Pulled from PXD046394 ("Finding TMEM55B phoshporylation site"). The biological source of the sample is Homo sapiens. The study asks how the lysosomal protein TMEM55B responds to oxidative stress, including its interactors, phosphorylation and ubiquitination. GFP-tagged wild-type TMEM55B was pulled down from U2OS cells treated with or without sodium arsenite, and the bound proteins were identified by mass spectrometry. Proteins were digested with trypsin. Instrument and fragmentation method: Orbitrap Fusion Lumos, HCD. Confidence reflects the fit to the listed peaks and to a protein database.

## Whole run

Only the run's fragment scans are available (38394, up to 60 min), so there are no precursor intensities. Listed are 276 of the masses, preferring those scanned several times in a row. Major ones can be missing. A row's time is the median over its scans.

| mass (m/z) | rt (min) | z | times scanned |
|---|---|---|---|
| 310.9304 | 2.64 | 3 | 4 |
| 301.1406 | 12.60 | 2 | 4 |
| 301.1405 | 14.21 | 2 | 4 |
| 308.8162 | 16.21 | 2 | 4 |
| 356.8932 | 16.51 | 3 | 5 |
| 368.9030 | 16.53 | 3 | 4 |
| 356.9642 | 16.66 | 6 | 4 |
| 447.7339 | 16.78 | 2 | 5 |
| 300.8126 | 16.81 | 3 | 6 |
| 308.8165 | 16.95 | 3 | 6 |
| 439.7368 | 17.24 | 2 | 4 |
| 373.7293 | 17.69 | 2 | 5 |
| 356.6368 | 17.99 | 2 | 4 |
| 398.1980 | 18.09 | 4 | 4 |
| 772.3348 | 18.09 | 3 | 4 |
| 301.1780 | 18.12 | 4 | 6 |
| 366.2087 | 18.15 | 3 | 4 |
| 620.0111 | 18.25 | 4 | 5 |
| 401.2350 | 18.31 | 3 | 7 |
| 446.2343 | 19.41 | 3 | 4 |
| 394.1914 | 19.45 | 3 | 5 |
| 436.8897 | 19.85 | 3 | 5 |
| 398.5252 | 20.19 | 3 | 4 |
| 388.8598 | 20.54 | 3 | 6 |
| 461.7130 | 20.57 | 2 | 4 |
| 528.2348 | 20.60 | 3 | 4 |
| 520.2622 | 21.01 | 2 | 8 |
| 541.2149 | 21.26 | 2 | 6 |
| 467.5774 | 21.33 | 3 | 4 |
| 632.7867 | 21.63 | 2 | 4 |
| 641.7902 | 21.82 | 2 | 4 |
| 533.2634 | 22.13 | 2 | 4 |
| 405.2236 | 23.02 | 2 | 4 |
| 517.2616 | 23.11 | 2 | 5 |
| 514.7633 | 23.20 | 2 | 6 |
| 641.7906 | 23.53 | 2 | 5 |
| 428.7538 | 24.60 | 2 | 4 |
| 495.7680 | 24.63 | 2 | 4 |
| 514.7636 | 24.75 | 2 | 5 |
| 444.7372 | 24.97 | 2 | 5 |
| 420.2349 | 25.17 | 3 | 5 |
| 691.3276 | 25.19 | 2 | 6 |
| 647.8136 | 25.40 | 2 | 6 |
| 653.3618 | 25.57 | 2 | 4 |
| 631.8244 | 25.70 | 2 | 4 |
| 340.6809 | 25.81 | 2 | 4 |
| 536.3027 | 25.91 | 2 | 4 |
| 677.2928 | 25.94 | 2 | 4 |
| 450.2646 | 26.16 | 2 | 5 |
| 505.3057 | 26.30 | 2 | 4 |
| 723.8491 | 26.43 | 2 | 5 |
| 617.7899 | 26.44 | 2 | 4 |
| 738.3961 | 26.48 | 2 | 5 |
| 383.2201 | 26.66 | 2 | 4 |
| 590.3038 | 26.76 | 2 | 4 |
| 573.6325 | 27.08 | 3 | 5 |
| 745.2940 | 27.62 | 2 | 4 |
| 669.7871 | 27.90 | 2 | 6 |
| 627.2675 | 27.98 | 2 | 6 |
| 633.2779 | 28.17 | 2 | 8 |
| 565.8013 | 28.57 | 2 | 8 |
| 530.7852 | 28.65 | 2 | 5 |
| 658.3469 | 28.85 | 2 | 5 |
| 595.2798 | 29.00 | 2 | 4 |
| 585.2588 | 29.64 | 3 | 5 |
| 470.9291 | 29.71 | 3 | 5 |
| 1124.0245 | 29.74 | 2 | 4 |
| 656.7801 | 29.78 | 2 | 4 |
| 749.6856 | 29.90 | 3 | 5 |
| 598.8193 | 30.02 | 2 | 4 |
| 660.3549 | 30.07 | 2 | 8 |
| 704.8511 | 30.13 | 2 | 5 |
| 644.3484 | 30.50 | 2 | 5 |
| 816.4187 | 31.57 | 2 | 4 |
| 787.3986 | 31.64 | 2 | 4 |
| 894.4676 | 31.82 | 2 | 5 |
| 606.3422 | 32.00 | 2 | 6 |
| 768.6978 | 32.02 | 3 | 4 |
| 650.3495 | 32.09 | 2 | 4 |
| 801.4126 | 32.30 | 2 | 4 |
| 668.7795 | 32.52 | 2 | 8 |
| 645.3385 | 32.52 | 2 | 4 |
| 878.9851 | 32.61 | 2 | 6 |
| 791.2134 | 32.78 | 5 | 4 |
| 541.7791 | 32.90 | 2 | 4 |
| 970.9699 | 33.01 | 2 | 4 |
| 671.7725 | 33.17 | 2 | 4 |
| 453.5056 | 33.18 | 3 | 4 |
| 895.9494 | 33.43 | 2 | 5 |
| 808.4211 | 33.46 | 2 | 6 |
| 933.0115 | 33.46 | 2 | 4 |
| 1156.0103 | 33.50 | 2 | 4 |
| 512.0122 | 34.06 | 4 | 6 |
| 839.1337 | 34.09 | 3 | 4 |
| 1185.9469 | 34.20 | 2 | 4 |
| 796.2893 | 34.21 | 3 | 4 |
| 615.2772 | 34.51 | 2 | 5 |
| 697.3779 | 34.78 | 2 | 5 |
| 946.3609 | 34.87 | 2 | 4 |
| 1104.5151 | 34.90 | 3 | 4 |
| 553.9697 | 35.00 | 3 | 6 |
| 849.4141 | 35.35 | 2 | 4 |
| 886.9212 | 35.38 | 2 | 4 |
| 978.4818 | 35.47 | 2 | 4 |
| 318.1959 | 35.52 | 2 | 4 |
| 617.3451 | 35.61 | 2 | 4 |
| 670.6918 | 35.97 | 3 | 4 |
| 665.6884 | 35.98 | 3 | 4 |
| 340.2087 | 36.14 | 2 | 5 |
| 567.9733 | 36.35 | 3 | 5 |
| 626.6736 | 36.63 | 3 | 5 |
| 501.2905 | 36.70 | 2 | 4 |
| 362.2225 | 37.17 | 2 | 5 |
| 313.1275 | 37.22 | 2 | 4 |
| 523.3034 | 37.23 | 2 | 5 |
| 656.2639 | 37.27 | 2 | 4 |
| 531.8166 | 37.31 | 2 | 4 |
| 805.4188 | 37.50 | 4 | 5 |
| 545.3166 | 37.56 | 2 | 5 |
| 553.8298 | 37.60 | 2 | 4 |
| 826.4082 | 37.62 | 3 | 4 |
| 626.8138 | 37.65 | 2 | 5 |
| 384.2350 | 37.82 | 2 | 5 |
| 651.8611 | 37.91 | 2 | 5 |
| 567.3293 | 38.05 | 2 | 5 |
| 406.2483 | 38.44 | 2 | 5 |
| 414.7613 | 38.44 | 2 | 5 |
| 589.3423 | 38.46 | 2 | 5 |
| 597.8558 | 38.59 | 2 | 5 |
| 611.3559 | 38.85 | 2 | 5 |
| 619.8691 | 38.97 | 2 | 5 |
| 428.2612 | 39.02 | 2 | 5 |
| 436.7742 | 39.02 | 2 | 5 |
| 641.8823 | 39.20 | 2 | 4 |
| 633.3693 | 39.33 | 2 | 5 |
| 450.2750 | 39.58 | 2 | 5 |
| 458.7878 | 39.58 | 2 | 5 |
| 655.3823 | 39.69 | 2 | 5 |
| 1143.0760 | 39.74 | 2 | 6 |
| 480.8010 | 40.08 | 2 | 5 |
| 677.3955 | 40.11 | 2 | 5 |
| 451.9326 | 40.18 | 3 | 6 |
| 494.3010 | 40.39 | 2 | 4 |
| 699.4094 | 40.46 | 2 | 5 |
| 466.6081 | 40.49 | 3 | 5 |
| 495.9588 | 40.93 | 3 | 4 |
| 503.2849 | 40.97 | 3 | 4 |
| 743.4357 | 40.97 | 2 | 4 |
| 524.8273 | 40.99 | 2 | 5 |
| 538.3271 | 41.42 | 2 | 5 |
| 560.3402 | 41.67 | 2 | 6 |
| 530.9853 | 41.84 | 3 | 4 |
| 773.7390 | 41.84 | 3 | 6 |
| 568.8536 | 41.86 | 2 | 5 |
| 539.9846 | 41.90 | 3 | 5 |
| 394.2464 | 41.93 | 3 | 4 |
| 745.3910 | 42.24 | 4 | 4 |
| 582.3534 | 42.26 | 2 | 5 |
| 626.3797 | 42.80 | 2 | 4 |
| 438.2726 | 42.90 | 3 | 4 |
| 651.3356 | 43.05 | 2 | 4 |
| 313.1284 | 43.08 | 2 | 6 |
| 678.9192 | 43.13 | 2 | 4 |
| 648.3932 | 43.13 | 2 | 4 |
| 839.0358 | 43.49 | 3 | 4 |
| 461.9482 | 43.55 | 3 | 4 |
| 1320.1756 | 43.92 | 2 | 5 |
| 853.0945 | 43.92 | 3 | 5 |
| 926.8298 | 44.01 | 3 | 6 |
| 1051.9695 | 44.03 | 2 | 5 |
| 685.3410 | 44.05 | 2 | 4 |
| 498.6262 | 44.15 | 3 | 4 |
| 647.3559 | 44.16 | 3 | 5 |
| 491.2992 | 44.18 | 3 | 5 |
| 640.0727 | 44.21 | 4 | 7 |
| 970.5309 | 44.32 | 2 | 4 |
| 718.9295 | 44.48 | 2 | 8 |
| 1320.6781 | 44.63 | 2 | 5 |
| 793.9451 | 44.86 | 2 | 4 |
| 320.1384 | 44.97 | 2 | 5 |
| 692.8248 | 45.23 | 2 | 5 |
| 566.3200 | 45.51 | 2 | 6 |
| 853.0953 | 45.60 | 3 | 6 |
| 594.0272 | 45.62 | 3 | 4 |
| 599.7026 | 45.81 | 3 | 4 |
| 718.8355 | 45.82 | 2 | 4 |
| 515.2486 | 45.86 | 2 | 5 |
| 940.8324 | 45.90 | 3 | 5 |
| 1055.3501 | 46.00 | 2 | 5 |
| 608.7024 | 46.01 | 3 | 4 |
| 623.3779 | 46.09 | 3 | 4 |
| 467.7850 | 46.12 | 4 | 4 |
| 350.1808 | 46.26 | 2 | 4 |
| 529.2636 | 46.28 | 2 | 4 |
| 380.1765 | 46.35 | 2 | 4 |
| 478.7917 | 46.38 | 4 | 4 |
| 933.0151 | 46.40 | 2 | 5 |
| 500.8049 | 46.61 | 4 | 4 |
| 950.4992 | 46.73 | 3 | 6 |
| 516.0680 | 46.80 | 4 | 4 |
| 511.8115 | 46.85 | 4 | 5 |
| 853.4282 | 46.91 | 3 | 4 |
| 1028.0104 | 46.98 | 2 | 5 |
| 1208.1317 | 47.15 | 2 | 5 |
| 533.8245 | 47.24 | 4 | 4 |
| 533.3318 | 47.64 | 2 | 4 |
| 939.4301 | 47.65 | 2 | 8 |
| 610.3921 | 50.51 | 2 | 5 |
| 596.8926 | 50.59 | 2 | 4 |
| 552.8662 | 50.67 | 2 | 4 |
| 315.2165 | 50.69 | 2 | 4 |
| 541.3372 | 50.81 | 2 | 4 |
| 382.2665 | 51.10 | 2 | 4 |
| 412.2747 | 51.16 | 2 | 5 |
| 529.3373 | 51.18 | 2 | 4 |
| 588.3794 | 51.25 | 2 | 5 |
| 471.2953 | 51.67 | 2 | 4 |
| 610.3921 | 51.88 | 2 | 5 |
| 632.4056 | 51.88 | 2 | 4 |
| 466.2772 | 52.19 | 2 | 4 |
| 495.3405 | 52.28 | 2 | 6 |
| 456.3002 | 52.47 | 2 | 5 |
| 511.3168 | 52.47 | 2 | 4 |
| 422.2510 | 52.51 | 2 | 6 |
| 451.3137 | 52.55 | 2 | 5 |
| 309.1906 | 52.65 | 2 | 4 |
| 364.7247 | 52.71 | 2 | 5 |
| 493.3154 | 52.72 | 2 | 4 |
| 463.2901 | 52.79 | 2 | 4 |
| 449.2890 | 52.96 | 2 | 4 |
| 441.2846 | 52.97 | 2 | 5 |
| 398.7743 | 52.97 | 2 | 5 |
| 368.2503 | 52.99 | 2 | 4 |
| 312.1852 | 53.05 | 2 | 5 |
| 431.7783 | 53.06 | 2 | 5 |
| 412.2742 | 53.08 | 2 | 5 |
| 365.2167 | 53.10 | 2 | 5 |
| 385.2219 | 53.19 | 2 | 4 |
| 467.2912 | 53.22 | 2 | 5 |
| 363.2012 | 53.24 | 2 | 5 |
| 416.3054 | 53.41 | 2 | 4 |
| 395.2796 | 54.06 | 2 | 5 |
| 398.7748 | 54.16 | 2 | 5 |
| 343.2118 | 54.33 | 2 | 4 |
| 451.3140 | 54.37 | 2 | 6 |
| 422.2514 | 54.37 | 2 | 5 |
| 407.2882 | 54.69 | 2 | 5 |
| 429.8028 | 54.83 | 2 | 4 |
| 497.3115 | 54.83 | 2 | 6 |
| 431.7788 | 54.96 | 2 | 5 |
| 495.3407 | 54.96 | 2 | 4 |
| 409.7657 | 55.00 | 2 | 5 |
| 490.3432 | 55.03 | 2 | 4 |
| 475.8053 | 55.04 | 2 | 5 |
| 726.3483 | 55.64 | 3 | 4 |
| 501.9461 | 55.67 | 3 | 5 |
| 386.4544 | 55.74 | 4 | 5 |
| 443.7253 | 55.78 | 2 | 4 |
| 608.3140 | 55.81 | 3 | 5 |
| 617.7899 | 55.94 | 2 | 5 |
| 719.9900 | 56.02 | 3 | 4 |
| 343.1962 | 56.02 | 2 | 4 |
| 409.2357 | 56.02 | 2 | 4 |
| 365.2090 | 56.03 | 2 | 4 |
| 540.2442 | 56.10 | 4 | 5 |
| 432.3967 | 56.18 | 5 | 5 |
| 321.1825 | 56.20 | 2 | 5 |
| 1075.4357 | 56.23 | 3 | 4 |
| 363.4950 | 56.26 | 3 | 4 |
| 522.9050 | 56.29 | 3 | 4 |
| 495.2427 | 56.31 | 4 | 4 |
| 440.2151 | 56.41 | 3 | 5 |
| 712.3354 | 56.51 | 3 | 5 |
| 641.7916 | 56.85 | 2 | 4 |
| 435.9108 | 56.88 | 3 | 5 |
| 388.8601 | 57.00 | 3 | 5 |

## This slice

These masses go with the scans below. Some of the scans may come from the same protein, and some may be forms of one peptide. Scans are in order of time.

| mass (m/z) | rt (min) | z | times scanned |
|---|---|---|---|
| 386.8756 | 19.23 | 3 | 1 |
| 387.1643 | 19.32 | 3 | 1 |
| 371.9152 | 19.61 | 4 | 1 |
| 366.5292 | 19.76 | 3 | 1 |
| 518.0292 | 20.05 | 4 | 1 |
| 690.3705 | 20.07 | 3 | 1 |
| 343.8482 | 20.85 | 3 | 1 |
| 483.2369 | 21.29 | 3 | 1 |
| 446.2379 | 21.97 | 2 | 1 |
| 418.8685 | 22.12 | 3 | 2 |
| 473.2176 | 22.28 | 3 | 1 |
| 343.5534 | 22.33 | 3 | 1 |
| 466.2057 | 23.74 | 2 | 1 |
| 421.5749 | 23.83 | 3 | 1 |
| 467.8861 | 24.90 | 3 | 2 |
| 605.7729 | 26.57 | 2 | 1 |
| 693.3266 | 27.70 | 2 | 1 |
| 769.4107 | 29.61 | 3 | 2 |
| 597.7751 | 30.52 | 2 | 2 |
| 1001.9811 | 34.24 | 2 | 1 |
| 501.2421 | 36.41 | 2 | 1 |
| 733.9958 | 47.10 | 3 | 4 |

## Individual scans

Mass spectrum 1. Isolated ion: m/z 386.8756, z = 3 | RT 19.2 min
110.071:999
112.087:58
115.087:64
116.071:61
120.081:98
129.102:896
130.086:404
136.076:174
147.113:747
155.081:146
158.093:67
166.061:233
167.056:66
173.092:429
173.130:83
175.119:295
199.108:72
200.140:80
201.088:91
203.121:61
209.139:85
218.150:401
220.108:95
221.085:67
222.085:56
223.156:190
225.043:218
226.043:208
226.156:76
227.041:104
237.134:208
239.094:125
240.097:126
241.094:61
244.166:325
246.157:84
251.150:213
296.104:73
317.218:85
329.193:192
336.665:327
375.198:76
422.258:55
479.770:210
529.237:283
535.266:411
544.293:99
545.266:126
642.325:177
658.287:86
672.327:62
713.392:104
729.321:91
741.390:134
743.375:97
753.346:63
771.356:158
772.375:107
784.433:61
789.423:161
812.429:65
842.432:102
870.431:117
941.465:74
Peak identities: 147.11: y1 +K | 218.15: y2 +A | 317.22: y3 +V | 422.26: y7²⁺ | 479.77: y8²⁺ +D | 544.29: y9²⁺ +E | 201.09: b2 +AE | 729.32: b6 | 941.47: b8 +LV | 129.10: y1-H2O | 130.09: y1-NH3 | 200.14: y2-H2O | 173.09: a2 | 529.24: internal DREQ | 112.09: imm R-NH3
Match: AEDREQLVAK
How sure: confident
Protein: Dehydrogenase/reductase SDR family member 2, mitochondrial (DHRS2, Q13268)

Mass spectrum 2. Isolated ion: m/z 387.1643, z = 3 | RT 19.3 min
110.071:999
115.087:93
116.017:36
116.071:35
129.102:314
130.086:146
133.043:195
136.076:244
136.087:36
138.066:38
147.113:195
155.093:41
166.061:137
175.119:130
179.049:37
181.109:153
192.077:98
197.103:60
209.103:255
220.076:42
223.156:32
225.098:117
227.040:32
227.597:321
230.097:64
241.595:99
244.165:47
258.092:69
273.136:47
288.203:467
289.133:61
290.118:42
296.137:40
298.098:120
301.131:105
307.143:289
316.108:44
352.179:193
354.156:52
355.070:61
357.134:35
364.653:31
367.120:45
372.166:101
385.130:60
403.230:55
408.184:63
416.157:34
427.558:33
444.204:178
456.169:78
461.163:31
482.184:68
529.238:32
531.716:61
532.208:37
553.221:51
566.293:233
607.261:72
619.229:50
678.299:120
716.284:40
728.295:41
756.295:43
Peak identities: 147.11: y1 +K | 307.14: y2 +C[Carbamidomethyl] | 444.20: y3 +H | 607.26: y4 +Y | 678.30: y5 +A | 408.18: y6²⁺ +H | 531.72: y8²⁺ +C[Carbamidomethyl]S | 258.09: b2 +PC[Carbamidomethyl] | 482.18: b4 +SH | 241.60: b4²⁺ | 553.22: b5 +A | 716.28: b6 +Y | 129.10: y1-H2O | 130.09: y1-NH3 | 289.13: y2-H2O | 290.12: y2-NH3 | 230.10: a2 | 296.14: internal SHA | 367.12: internal C[Carbamidomethyl]SH-H2O | 372.17: internal HAY | 385.13: internal C[Carbamidomethyl]SH | 456.17: internal C[Carbamidomethyl]SHA | 461.16: internal YHC[Carbamidomethyl] | 110.07: imm H | 133.04: imm C(cam) | 136.08: imm Y
Match: PC[Carbamidomethyl]SHAYHC[Carbamidomethyl]K
How sure: confident
Protein: E3 ubiquitin-protein ligase RNF13 (RNF13, O43567)

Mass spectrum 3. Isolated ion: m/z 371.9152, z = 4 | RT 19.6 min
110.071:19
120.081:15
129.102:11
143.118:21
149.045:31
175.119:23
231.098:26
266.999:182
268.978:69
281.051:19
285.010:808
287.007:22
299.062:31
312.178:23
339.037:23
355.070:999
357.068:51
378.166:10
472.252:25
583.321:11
Peak identities: 175.12: y1 +R | 312.18: y2 +H | 231.10: b2 +TE | 378.17: b3 +F | 110.07: imm H | 120.08: imm F
Match: TEFVEGEEHDHR
How sure: probable
Protein: Kinesin-like protein KIF14 (KIF14, Q15058)

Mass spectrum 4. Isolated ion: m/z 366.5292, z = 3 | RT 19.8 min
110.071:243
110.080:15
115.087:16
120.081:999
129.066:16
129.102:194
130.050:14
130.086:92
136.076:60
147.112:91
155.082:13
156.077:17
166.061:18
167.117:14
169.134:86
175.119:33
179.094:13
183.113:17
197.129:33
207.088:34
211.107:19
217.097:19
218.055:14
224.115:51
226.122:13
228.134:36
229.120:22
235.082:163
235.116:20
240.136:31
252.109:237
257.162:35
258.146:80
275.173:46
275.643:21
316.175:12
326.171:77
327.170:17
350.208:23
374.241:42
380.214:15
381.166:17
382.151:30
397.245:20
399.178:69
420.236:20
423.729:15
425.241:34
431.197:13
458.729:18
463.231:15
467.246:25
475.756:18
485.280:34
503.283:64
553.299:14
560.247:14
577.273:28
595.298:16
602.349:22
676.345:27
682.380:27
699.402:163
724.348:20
Peak identities: 147.11: y1 +K | 275.17: y2 +Q | 374.24: y3 +V | 503.28: y4 +E | 602.35: y5 +V | 699.40: y6 +P | 350.21: y6²⁺ | 475.76: y8²⁺ +NH | 399.18: b3 +FNH | 595.30: b5 +PV | 724.35: b6 +E | 129.10: y1-H2O | 130.09: y1-NH3 | 257.16: y2-H2O | 258.15: y2-NH3 | 485.28: y4-H2O | 682.38: y6-NH3 | 467.25: y8-NH3²⁺ | 381.17: b3-H2O | 382.15: b3-NH3 | 169.13: internal PV-CO | 197.13: internal PV | 211.11: internal VE-H2O | 224.12: internal NH-CO | 228.13: internal VQ | 229.12: internal VE | 252.11: internal NH | 326.17: internal PVE | 425.24: internal PVEV | 463.23: internal HPVE | 553.30: internal PVEVQ | 110.07: imm H | 120.08: imm F
Match: FNHPVEVQK
How sure: confident
Protein: Kinesin-like protein KIF14 (KIF14, Q15058)

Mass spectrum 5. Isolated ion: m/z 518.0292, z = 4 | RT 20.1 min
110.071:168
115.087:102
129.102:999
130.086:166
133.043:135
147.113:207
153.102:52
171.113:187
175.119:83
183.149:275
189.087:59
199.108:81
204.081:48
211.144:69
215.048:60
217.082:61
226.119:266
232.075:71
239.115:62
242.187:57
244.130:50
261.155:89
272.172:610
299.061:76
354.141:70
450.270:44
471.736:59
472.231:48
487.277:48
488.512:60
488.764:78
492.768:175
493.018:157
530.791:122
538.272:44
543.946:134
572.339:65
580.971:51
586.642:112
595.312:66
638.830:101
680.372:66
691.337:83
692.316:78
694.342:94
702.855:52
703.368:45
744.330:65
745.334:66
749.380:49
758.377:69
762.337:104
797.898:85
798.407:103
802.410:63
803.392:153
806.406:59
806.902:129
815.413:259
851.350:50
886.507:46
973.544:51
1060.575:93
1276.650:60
Peak identities: 147.11: y1 +K | 261.16: y2 +N | 572.34: y5 +PTL | 886.51: y8 +ASR | 973.54: y9 +S | 487.28: y9²⁺ | 1060.58: y10 +S | 530.79: y10²⁺ | 595.31: y11²⁺ +E | 1276.65: y12 +S | 638.83: y12²⁺ | 702.86: y13²⁺ +Q | 815.41: y15²⁺ +PQ | 543.95: y15³⁺ | 586.64: y16³⁺ +K | 492.77: y18⁴⁺ +PI | 199.11: b2 +TP | 749.38: b14²⁺ | 129.10: y1-H2O | 130.09: y1-NH3 | 244.13: y2-NH3 | 694.34: y13-NH3²⁺ | 758.38: y14-NH3²⁺ | 806.41: y15-H2O²⁺ | 806.90: y15-NH3²⁺ | 171.11: a2 | 493.02: y18⁴⁺ isotope
Match: TPIKPQQSESSASRPTLNK
How sure: confident
Protein: HEAT repeat-containing protein 6 (HEATR6, Q6AI08)

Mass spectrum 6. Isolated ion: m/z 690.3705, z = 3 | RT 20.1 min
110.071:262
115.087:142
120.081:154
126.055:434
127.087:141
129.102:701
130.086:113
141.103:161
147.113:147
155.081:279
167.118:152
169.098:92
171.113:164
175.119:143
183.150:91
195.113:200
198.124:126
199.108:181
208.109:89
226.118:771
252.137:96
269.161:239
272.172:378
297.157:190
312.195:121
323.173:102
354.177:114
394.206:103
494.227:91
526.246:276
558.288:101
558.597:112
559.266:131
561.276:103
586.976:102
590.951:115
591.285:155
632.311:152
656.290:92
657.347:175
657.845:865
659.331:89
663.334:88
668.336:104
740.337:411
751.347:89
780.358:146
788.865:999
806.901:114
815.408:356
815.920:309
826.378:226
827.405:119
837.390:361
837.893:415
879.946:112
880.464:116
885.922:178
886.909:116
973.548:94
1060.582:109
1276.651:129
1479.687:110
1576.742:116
The same neutral mass as scan 5, in a different charge state and at about the same time. Shared peaks include scan 5's b2, y1, y9, y10, y12 and y15²⁺.
Peak identities: 147.11: y1 +K | 973.55: y9 | 1060.58: y10 +S | 1276.65: y12 +SE | 815.41: y15²⁺ +PQQ | 199.11: b2 +TP | 312.20: b3 +I | 129.10: y1-H2O | 130.09: y1-NH3 | 806.90: y15-NH3²⁺ | 171.11: a2
Match: TPIKPQQSESSASRPTLNK
How sure: probable
Protein: HEAT repeat-containing protein 6 (HEATR6, Q6AI08)

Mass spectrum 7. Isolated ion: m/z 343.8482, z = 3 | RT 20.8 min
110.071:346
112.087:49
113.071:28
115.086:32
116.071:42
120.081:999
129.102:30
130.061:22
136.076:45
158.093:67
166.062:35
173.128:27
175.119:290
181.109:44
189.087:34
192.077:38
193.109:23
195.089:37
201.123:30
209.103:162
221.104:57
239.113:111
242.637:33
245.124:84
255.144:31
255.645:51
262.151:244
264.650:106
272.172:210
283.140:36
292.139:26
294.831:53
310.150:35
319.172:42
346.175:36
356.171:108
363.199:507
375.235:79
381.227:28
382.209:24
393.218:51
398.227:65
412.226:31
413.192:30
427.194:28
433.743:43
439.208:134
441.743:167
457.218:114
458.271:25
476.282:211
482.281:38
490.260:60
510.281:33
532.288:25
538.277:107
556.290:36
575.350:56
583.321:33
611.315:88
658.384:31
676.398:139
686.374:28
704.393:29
Peak identities: 175.12: y1 +R | 262.15: y2 +S | 375.24: y3 +L | 490.26: y4 +D | 704.39: y6 +TL | 189.09: b2 +ST | 427.19: b4 +HT | 158.09: y1-NH3 | 245.12: y2-NH3 | 412.23: y7-H2O²⁺ | 110.07: imm H | 112.09: imm R-NH3
Match: STHTLDLSR
How sure: confident
Protein: Galectin-3-binding protein (LGALS3BP, Q08380)
Probable co-eluting peptide: FAHTVITSR/3 at m/z 344.53, with 356.17: b3 | 363.20: y3 | 457.22: b4 | 476.28: y4 | 556.29: b5 | 575.35: y5 | 676.40: y6

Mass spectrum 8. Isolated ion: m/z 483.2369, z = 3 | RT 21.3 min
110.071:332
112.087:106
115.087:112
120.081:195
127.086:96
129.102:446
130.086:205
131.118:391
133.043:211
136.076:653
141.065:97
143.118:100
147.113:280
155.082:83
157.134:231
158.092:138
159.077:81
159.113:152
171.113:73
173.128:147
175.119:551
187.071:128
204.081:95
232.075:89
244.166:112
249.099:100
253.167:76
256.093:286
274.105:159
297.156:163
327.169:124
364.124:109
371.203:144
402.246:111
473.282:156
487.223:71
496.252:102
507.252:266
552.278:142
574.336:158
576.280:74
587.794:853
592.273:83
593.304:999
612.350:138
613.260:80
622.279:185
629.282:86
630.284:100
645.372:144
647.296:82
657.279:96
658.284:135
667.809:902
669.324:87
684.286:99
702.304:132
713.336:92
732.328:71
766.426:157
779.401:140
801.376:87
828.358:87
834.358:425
Peak identities: 175.12: y1 +R | 507.25: y5 | 622.28: y6 +D | 834.36: y8 +PD | 552.28: y10²⁺ +LR | 587.79: y11²⁺ +A | 667.81: y12²⁺ +C[Carbamidomethyl] | 158.09: y1-NH3 | 487.22: y9-NH3²⁺ | 112.09: imm R-NH3 | 133.04: imm C(cam)
Match: LC[Carbamidomethyl]ALRPDDSSSAR
How sure: confident
Protein: HEAT repeat-containing protein 6 (HEATR6, Q6AI08)

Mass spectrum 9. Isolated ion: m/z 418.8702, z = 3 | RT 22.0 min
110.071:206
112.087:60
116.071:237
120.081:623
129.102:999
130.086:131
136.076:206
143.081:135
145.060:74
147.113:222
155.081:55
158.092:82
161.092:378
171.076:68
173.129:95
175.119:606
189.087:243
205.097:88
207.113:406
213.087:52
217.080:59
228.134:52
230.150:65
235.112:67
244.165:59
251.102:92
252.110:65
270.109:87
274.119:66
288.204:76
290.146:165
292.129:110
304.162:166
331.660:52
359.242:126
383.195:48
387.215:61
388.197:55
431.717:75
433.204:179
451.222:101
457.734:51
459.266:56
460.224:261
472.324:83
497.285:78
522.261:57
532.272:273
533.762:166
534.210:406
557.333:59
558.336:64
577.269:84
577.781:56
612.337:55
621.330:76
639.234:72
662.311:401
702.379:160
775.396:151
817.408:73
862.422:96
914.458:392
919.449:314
Peak identities: 175.12: y1 +R | 290.15: y2 +D | 534.21: y4 +DE | 662.31: y5 +K | 331.66: y5²⁺ | 775.40: y6 +L | 388.20: y6²⁺ | 862.42: y7 +S | 431.72: y7²⁺ | 919.45: y8 +G | 460.22: y8²⁺ | 533.76: y9²⁺ +F | 189.09: b2 +TS | 158.09: y1-NH3 | 451.22: y8-H2O²⁺ | 171.08: b2-H2O | 161.09: a2 | 145.06: internal GS | 205.10: internal FG | 274.12: internal SFG-H2O | 292.13: internal SFG | 112.09: imm R-NH3 | 120.08: imm F
Match: TSFGSLKDEDR
How sure: confident
Protein: NADH dehydrogenase [ubiquinone] flavoprotein 1, mitochondrial (NDUFV1, P49821)

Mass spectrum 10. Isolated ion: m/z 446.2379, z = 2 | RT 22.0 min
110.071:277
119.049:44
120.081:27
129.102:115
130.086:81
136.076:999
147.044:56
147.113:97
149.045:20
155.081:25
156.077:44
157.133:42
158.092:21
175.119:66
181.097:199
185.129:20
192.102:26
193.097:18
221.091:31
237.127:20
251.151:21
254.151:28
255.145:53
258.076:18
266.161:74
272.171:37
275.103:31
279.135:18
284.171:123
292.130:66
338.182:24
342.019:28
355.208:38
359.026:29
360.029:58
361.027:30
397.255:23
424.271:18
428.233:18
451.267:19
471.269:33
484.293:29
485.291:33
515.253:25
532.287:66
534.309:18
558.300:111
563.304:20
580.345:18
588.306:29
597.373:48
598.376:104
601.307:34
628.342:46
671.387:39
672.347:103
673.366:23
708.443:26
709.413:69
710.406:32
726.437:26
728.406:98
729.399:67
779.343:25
Peak identities: 175.12: y1 +R | 272.17: y2 +P | 471.27: y4 +AQ | 558.30: y5 +S | 671.39: y6 +L | 728.41: y7 +G | 221.09: b2 +YG | 158.09: y1-NH3 | 255.15: y2-NH3 | 193.10: a2 | 136.08: imm Y
Match: YGLSAQPR
How sure: confident
Protein: Elongator complex protein 3 (ELP3, Q9H9T3)

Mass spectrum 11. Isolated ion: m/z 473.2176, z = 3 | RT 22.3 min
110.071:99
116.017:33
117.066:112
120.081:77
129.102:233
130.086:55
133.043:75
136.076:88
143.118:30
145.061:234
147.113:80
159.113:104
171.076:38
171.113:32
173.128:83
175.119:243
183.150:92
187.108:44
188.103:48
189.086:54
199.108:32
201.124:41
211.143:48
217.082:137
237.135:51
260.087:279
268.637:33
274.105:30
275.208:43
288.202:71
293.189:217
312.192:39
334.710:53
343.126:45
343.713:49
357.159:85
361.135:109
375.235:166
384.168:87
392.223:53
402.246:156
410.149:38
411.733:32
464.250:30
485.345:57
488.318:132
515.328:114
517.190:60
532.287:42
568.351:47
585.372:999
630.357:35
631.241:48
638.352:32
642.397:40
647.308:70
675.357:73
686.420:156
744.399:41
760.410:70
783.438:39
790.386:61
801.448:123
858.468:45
Peak identities: 175.12: y1 +R | 288.20: y2 +I | 402.25: y3 +N | 515.33: y4 +I | 675.36: y5 +C[Carbamidomethyl] | 790.39: y6 +D | 237.14: b2 +VH | 384.17: b3 +M[Oxidation] | 110.07: imm H | 133.04: imm C(cam)
Match: VHM[Oxidation]PM[Oxidation]DC[Carbamidomethyl]INIR
How sure: confident
Protein: Pleckstrin homology domain-containing family B member 2 (PLEKHB2, Q96CS7)
Probable co-eluting peptide: SGDTPITVR/2 at m/z 473.25, with 145.06: b2 | 260.09: b3 | 361.14: b4 | 375.24: y3 | 488.32: y4 | 585.37: y5 | 686.42: y6 | 801.45: y7 | 858.47: y8

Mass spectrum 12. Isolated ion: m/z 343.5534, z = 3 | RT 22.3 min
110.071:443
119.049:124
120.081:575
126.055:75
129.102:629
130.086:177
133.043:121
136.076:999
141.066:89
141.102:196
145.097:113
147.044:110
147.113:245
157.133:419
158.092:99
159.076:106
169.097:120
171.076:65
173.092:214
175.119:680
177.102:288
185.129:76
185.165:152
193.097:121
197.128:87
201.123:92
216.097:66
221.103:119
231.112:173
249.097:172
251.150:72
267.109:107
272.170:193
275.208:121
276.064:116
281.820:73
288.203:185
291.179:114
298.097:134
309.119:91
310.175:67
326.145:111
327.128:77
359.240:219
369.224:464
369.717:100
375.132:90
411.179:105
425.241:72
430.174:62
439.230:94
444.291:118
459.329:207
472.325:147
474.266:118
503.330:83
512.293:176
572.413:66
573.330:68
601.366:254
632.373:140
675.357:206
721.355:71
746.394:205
Peak identities: 147.11: y1 +K | 275.21: y2 +K | 459.33: y4 +AL | 572.41: y5 +L | 216.10: b2 +QS | 129.10: y1-H2O | 130.09: y1-NH3 | 326.15: b3-H2O | 327.13: b3-NH3 | 439.23: b4-H2O
Match: QSQLLALKK
How sure: probable
Protein: CDK5 regulatory subunit-associated protein 3 (CDK5RAP3, Q96JB5)
Probable co-eluting peptide: YEHELALR/3 at m/z 344.18, with 175.12: y1 | 288.20: y2 | 359.24: y3 | 430.17: b3 | 472.33: y4 | 601.37: y5

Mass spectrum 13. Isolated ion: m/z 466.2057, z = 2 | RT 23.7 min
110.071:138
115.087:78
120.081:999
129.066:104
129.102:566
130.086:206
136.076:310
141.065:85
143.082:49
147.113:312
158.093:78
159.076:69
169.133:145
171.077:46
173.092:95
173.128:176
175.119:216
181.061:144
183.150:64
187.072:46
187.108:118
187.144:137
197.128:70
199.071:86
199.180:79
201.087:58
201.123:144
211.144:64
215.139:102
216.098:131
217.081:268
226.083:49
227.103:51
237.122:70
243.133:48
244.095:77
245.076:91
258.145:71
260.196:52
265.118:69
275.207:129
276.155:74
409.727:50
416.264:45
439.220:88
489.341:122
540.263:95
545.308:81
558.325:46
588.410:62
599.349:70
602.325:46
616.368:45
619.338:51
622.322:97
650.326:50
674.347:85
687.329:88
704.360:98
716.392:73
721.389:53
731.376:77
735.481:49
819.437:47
Peak identities: 147.11: y1 +K | 276.16: y2 +E | 439.22: y3 +Y | 540.26: y4 +T | 687.33: y5 +F | 245.08: b2 +DE | 129.10: y1-H2O | 130.09: y1-NH3 | 258.15: y2-H2O | 217.08: a2 | 120.08: imm F | 136.08: imm Y
Match: DEFTYEK
How sure: confident
Protein: E3 ubiquitin-protein ligase RNF13 (RNF13, O43567)

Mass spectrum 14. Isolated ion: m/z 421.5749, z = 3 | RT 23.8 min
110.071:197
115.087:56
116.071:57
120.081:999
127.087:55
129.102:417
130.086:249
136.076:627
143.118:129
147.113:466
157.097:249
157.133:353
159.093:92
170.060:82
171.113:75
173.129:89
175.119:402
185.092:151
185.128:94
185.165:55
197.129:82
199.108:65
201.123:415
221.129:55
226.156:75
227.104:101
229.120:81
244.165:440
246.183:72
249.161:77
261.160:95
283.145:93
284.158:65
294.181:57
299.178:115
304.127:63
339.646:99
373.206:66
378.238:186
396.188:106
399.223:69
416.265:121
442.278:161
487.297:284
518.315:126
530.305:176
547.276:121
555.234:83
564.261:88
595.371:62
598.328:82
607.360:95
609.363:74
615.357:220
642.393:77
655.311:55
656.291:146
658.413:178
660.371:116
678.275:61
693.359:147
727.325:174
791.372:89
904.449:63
Peak identities: 147.11: y1 +K | 246.18: y2 +V | 791.37: b7 | 396.19: b7²⁺ | 904.45: b8 +L | 129.10: y1-H2O | 130.09: y1-NH3 | 110.07: imm H
Match: IPEDQHALLVK
How sure: probable
Protein: E3 UFM1-protein ligase 1 (UFL1, O94874)

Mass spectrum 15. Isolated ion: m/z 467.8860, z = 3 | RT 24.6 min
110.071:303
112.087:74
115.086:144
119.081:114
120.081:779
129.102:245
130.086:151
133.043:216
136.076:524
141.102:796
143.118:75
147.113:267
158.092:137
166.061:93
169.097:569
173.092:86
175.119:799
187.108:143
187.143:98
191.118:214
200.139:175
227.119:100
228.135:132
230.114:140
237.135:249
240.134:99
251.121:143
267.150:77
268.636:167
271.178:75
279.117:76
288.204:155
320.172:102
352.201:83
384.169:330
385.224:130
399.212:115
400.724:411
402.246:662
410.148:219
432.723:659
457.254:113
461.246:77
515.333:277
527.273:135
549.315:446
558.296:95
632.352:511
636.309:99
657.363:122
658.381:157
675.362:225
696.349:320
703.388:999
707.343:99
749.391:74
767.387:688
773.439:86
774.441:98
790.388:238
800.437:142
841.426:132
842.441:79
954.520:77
Against scan 11, the neutral mass is about 15.99 Da lighter. Recurring here: that scan's b2, b3, y1, y2, y3, y4, y5 and y6.
Peak identities: 175.12: y1 +R | 288.20: y2 +I | 402.25: y3 +N | 515.33: y4 +I | 675.36: y5 +C[Carbamidomethyl] | 790.39: y6 +D | 237.14: b2 +VH | 384.17: b3 +M[Oxidation] | 158.09: y1-NH3 | 271.18: y2-NH3 | 320.17: b3-CH4SO | 110.07: imm H | 112.09: imm R-NH3 | 133.04: imm C(cam)
Match: VHM[Oxidation]PMDC[Carbamidomethyl]INIR
How sure: probable
Protein: Pleckstrin homology domain-containing family B member 2 (PLEKHB2, Q96CS7)
Probable co-eluting peptide: APAM[Oxidation]FNIR/2 at m/z 468.24, with 169.10: b2 | 240.13: b3 | 549.32: y4 | 696.35: y5 | 767.39: y6

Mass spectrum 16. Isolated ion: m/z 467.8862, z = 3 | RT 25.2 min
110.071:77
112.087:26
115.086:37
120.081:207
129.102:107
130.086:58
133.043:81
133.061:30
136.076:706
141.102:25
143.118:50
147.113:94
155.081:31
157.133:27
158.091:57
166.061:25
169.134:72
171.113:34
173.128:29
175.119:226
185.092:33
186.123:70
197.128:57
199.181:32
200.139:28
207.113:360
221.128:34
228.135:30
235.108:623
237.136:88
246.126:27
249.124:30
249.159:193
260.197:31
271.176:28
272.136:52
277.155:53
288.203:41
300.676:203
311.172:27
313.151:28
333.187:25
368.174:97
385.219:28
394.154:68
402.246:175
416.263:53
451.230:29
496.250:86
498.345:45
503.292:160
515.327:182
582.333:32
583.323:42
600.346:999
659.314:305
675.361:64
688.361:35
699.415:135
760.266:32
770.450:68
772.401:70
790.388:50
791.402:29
The same precursor as scan 15. A modification may sit on another residue here, which would move the fragments between the two sites. Shared peaks include that scan's b2, y1, y2, y3, y4, y5 and y6.
Peak identities: 175.12: y1 +R | 288.20: y2 +I | 402.25: y3 +N | 515.33: y4 +I | 675.36: y5 +C[Carbamidomethyl] | 790.39: y6 +D | 237.14: b2 +VH | 368.17: b3 +M | 158.09: y1-NH3 | 271.18: y2-NH3 | 385.22: y3-NH3 | 110.07: imm H | 112.09: imm R-NH3 | 133.04: imm C(cam)
Match: VHMPM[Oxidation]DC[Carbamidomethyl]INIR
How sure: probable
Alternative assignments: VHM[Oxidation]PMDC[Carbamidomethyl]INIR [unlikely]
Same sequence; the site is what is uncertain.
Protein: Pleckstrin homology domain-containing family B member 2 (PLEKHB2, Q96CS7)
Probable co-eluting peptide: YAVPSAGLR/2 at m/z 467.26, with 235.11: b2 | 416.26: y4 | 503.29: y5 | 600.35: y6 | 699.42: y7 | 770.45: y8

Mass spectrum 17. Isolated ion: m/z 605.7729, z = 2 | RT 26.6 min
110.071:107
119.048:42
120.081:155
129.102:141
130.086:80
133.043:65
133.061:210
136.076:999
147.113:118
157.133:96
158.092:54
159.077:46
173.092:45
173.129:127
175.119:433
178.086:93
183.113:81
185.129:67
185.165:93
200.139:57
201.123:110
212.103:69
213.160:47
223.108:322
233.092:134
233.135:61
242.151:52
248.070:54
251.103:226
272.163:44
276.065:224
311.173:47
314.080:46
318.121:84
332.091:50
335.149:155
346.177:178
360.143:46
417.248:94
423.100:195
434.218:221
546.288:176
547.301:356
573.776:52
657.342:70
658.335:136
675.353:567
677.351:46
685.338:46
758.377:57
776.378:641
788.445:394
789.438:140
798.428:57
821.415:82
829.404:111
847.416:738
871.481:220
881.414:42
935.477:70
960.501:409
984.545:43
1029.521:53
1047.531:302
Peak identities: 175.12: y1 +R | 335.15: y2 +C[Carbamidomethyl] | 434.22: y3 +V | 547.30: y4 +I | 788.45: y6 +LQ | 935.48: y7 +M[Oxidation] | 276.07: b2 +DC[Carbamidomethyl] | 423.10: b3 +M[Oxidation] | 158.09: y1-NH3 | 318.12: y2-NH3 | 658.34: y5-NH3 | 871.48: y7-CH4SO | 248.07: a2 | 573.78: precursor-CH4SO²⁺ | 133.04: imm C(cam)
Match: DC[Carbamidomethyl]M[Oxidation]LQIVC[Carbamidomethyl]R
How sure: confident
Protein: Pleckstrin homology domain-containing family B member 2 (PLEKHB2, Q96CS7)
Probable co-eluting peptide: YSLATEEIER/2 at m/z 605.80, with 251.10: b2 | 417.25: y3 | 546.29: y4 | 776.38: y6 | 847.42: y7 | 960.50: y8 | 1047.53: y9

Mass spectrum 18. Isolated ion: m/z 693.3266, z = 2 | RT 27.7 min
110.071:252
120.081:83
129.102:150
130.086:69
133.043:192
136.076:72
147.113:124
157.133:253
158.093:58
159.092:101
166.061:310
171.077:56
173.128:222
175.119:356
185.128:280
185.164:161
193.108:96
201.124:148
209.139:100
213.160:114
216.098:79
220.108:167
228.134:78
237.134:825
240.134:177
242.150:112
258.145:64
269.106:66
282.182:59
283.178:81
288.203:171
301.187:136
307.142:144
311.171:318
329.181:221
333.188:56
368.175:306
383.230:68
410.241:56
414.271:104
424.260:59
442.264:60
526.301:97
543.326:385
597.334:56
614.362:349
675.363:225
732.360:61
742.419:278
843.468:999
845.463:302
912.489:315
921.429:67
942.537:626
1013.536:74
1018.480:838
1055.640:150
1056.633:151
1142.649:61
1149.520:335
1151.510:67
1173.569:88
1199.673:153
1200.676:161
Against scan 15, this peptide measures about 16.00 Da lighter. Recurring here: that scan's b2, y1, y2 and y5. Shifted by that mass: scan 15's b3 to 368.18.
Peak identities: 175.12: y1 +R | 288.20: y2 +I | 675.36: y5 +C[Carbamidomethyl]IN | 921.43: y7 +MD | 1018.48: y8 +P | 1149.52: y9 +M | 237.13: b2 +VH | 368.18: b3 +M | 158.09: y1-NH3 | 209.14: a2 | 110.07: imm H | 133.04: imm C(cam)
Match: VHMPMDC[Carbamidomethyl]INIR
How sure: confident
Protein: Pleckstrin homology domain-containing family B member 2 (PLEKHB2, Q96CS7)

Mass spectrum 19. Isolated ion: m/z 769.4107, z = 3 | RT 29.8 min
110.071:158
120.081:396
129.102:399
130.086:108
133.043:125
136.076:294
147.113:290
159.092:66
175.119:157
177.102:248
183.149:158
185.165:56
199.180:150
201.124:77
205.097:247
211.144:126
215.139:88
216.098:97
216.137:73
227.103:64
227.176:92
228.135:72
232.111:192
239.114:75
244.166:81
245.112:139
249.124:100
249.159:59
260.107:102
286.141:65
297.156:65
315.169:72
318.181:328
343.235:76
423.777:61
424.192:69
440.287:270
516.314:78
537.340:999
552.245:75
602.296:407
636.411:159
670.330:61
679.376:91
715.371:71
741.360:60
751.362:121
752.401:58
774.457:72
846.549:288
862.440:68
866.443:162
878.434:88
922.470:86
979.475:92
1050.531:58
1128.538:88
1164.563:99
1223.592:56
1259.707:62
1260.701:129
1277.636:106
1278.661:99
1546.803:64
Peak identities: 147.11: y1 +K | 343.24: y3 +PV | 440.29: y4 +P | 537.34: y5 +P | 636.41: y6 +V | 846.55: y8 +PI | 423.78: y8²⁺ | 1546.80: y14 | 205.10: b2 +GF | 318.18: b3 +L | 129.10: y1-H2O | 130.09: y1-NH3 | 177.10: a2 | 297.16: internal INS-H2O | 315.17: internal INS | 120.08: imm F | 133.04: imm C(cam)
Match: GFLINSKPENAC[Carbamidomethyl]EPIVPPPVK
How sure: probable
Protein: E3 ubiquitin-protein ligase RNF13 (RNF13, O43567)

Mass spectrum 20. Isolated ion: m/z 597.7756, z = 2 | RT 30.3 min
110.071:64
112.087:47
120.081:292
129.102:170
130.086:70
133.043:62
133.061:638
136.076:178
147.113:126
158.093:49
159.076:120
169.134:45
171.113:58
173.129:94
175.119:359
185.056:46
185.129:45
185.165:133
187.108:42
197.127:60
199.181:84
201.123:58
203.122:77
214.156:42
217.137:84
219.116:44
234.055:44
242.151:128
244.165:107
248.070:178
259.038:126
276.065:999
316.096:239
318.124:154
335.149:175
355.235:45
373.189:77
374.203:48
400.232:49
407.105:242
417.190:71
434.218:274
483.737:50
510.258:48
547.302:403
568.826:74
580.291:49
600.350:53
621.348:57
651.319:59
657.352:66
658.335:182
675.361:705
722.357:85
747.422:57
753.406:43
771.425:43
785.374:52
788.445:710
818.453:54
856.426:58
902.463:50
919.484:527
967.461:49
Against scan 17, this peptide measures about 15.99 Da lighter. Recurring here: that scan's b2, y1, y2, y3, y4 and y6. Moved by the same mass: that scan's b3 to 407.11, y7 to 919.48.
Peak identities: 175.12: y1 +R | 335.15: y2 +C[Carbamidomethyl] | 434.22: y3 +V | 547.30: y4 +I | 675.36: y5 +Q | 788.45: y6 +L | 919.48: y7 +M | 276.07: b2 +DC[Carbamidomethyl] | 407.11: b3 +M | 158.09: y1-NH3 | 318.12: y2-NH3 | 417.19: y3-NH3 | 658.34: y5-NH3 | 771.43: y6-NH3 | 902.46: y7-NH3 | 248.07: a2 | 214.16: internal LQ-CO | 242.15: internal LQ | 355.24: internal LQI | 373.19: internal MLQ | 112.09: imm R-NH3 | 133.04: imm C(cam)
Match: DC[Carbamidomethyl]MLQIVC[Carbamidomethyl]R
How sure: confident
Protein: Pleckstrin homology domain-containing family B member 2 (PLEKHB2, Q96CS7)

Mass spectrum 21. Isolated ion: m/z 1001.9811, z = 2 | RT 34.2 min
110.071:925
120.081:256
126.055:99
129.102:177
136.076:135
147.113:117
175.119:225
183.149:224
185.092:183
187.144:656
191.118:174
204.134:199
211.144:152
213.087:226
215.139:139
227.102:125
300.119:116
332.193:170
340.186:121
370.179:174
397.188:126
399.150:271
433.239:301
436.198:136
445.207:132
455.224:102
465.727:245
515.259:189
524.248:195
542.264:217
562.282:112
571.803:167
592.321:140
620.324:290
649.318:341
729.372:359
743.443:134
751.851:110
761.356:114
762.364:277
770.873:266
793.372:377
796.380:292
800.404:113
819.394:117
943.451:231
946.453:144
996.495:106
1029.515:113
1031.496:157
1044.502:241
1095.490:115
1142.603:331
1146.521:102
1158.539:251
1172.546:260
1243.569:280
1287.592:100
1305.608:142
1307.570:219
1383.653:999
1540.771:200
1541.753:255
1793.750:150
Peak identities: 175.12: y1 +R | 946.45: y9 | 1172.55: y11 +PE | 1383.65: y13 +PN | 370.18: b3 +C[Pyro-carbamidomethyl]LL | 620.32: b5 +IH | 751.85: y14-H2O²⁺ | 110.07: imm H
Match: C[Pyro-carbamidomethyl]LLIHPNPESALNEEAGR
How sure: possible
Protein: Ubiquitin-conjugating enzyme E2 S (UBE2S, Q16763), if the peptide is right

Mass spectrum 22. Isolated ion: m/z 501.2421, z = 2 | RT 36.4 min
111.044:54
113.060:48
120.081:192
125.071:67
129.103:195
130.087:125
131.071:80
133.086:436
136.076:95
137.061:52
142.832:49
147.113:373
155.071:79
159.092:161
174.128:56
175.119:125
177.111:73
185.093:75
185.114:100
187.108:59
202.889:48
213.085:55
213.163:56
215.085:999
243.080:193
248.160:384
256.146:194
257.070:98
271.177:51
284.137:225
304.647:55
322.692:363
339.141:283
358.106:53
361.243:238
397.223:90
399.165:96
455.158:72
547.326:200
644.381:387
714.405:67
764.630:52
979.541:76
Peak identities: 147.11: y1 +K | 248.16: y2 +T | 361.24: y3 +L | 547.33: y4 +W | 644.38: y5 +P | 322.69: y5²⁺ | 243.08: b2 +C[Pyro-carbamidomethyl]V | 358.11: b3 +D | 455.16: b4 +P | 129.10: y1-H2O | 130.09: y1-NH3 | 215.09: a2 | 185.09: internal DP-CO | 213.09: internal DP | 256.15: internal PW-CO | 284.14: internal PW | 397.22: internal PWL | 399.17: internal DPW | 159.09: imm W
Match: C[Pyro-carbamidomethyl]VDPWLTK
How sure: likely
Protein: E3 ubiquitin-protein ligase RNF13 (RNF13, O43567), if the peptide is right

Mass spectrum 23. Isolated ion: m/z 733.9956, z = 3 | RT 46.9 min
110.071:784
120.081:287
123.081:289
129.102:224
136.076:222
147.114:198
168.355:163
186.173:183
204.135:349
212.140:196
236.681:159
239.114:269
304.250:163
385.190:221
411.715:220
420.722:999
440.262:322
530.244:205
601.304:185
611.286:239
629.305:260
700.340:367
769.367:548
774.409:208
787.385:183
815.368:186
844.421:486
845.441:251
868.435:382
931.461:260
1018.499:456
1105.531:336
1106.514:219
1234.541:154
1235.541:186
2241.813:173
Peak identities: none made
Match: no peptide assigned

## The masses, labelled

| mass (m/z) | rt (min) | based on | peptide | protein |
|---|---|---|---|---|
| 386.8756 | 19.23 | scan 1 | AEDREQLVAK | DHRS2 |
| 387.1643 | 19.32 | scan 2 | PC[Carbamidomethyl]SHAYHC[Carbamidomethyl]K | RNF13 |
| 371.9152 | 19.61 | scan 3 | TEFVEGEEHDHR | KIF14 |
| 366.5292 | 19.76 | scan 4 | FNHPVEVQK | KIF14 |
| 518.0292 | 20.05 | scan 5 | TPIKPQQSESSASRPTLNK | HEATR6 |
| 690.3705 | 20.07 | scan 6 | TPIKPQQSESSASRPTLNK | HEATR6 |
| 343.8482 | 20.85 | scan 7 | STHTLDLSR | LGALS3BP |
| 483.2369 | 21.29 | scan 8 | LC[Carbamidomethyl]ALRPDDSSSAR | HEATR6 |
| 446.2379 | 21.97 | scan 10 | YGLSAQPR | ELP3 |
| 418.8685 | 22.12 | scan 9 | TSFGSLKDEDR | NDUFV1 |
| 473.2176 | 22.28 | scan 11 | VHM[Oxidation]PM[Oxidation]DC[Carbamidomethyl]INIR | PLEKHB2 |
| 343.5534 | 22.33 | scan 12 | QSQLLALKK | CDK5RAP3 |
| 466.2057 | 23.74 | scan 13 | DEFTYEK | RNF13 |
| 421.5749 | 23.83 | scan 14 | IPEDQHALLVK | UFL1 |
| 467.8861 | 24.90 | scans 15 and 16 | VHM[Oxidation]PMDC[Carbamidomethyl]INIR | PLEKHB2 |
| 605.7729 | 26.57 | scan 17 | DC[Carbamidomethyl]M[Oxidation]LQIVC[Carbamidomethyl]R | PLEKHB2 |
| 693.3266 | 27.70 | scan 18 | VHMPMDC[Carbamidomethyl]INIR | PLEKHB2 |
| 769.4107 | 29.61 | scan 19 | GFLINSKPENAC[Carbamidomethyl]EPIVPPPVK | RNF13 |
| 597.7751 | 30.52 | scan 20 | DC[Carbamidomethyl]MLQIVC[Carbamidomethyl]R | PLEKHB2 |
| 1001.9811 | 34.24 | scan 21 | C[Pyro-carbamidomethyl]LLIHPNPESALNEEAGR (only a guess) | UBE2S, if the peptide is right |
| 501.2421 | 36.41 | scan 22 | C[Pyro-carbamidomethyl]VDPWLTK (uncertain) | RNF13, if the peptide is right |
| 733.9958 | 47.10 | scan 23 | unknown | - |

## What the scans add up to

- Scans 2, 13 and 19: 3 peptides of E3 ubiquitin-protein ligase RNF13 (RNF13, O43567). These scans cover residues 66-86, 160-166 and 257-265 of its 381 residues. Scan 22 may belong here too.
- Scans 3 and 4: 2 peptides of Kinesin-like protein KIF14 (KIF14, Q15058). These scans cover residues 583-594 and 898-906 of its 1648 residues.
- Scans 5, 6 and 8: 2 peptides of HEAT repeat-containing protein 6 (HEATR6, Q6AI08). These scans cover residues 37-49 and 297-315 of its 1181 residues.
- Scans 11, 15, 16, 17, 18 and 20: 2 peptides of Pleckstrin homology domain-containing family B member 2 (PLEKHB2, Q96CS7). These scans cover residues 47-57 and 74-82 of its 222 residues.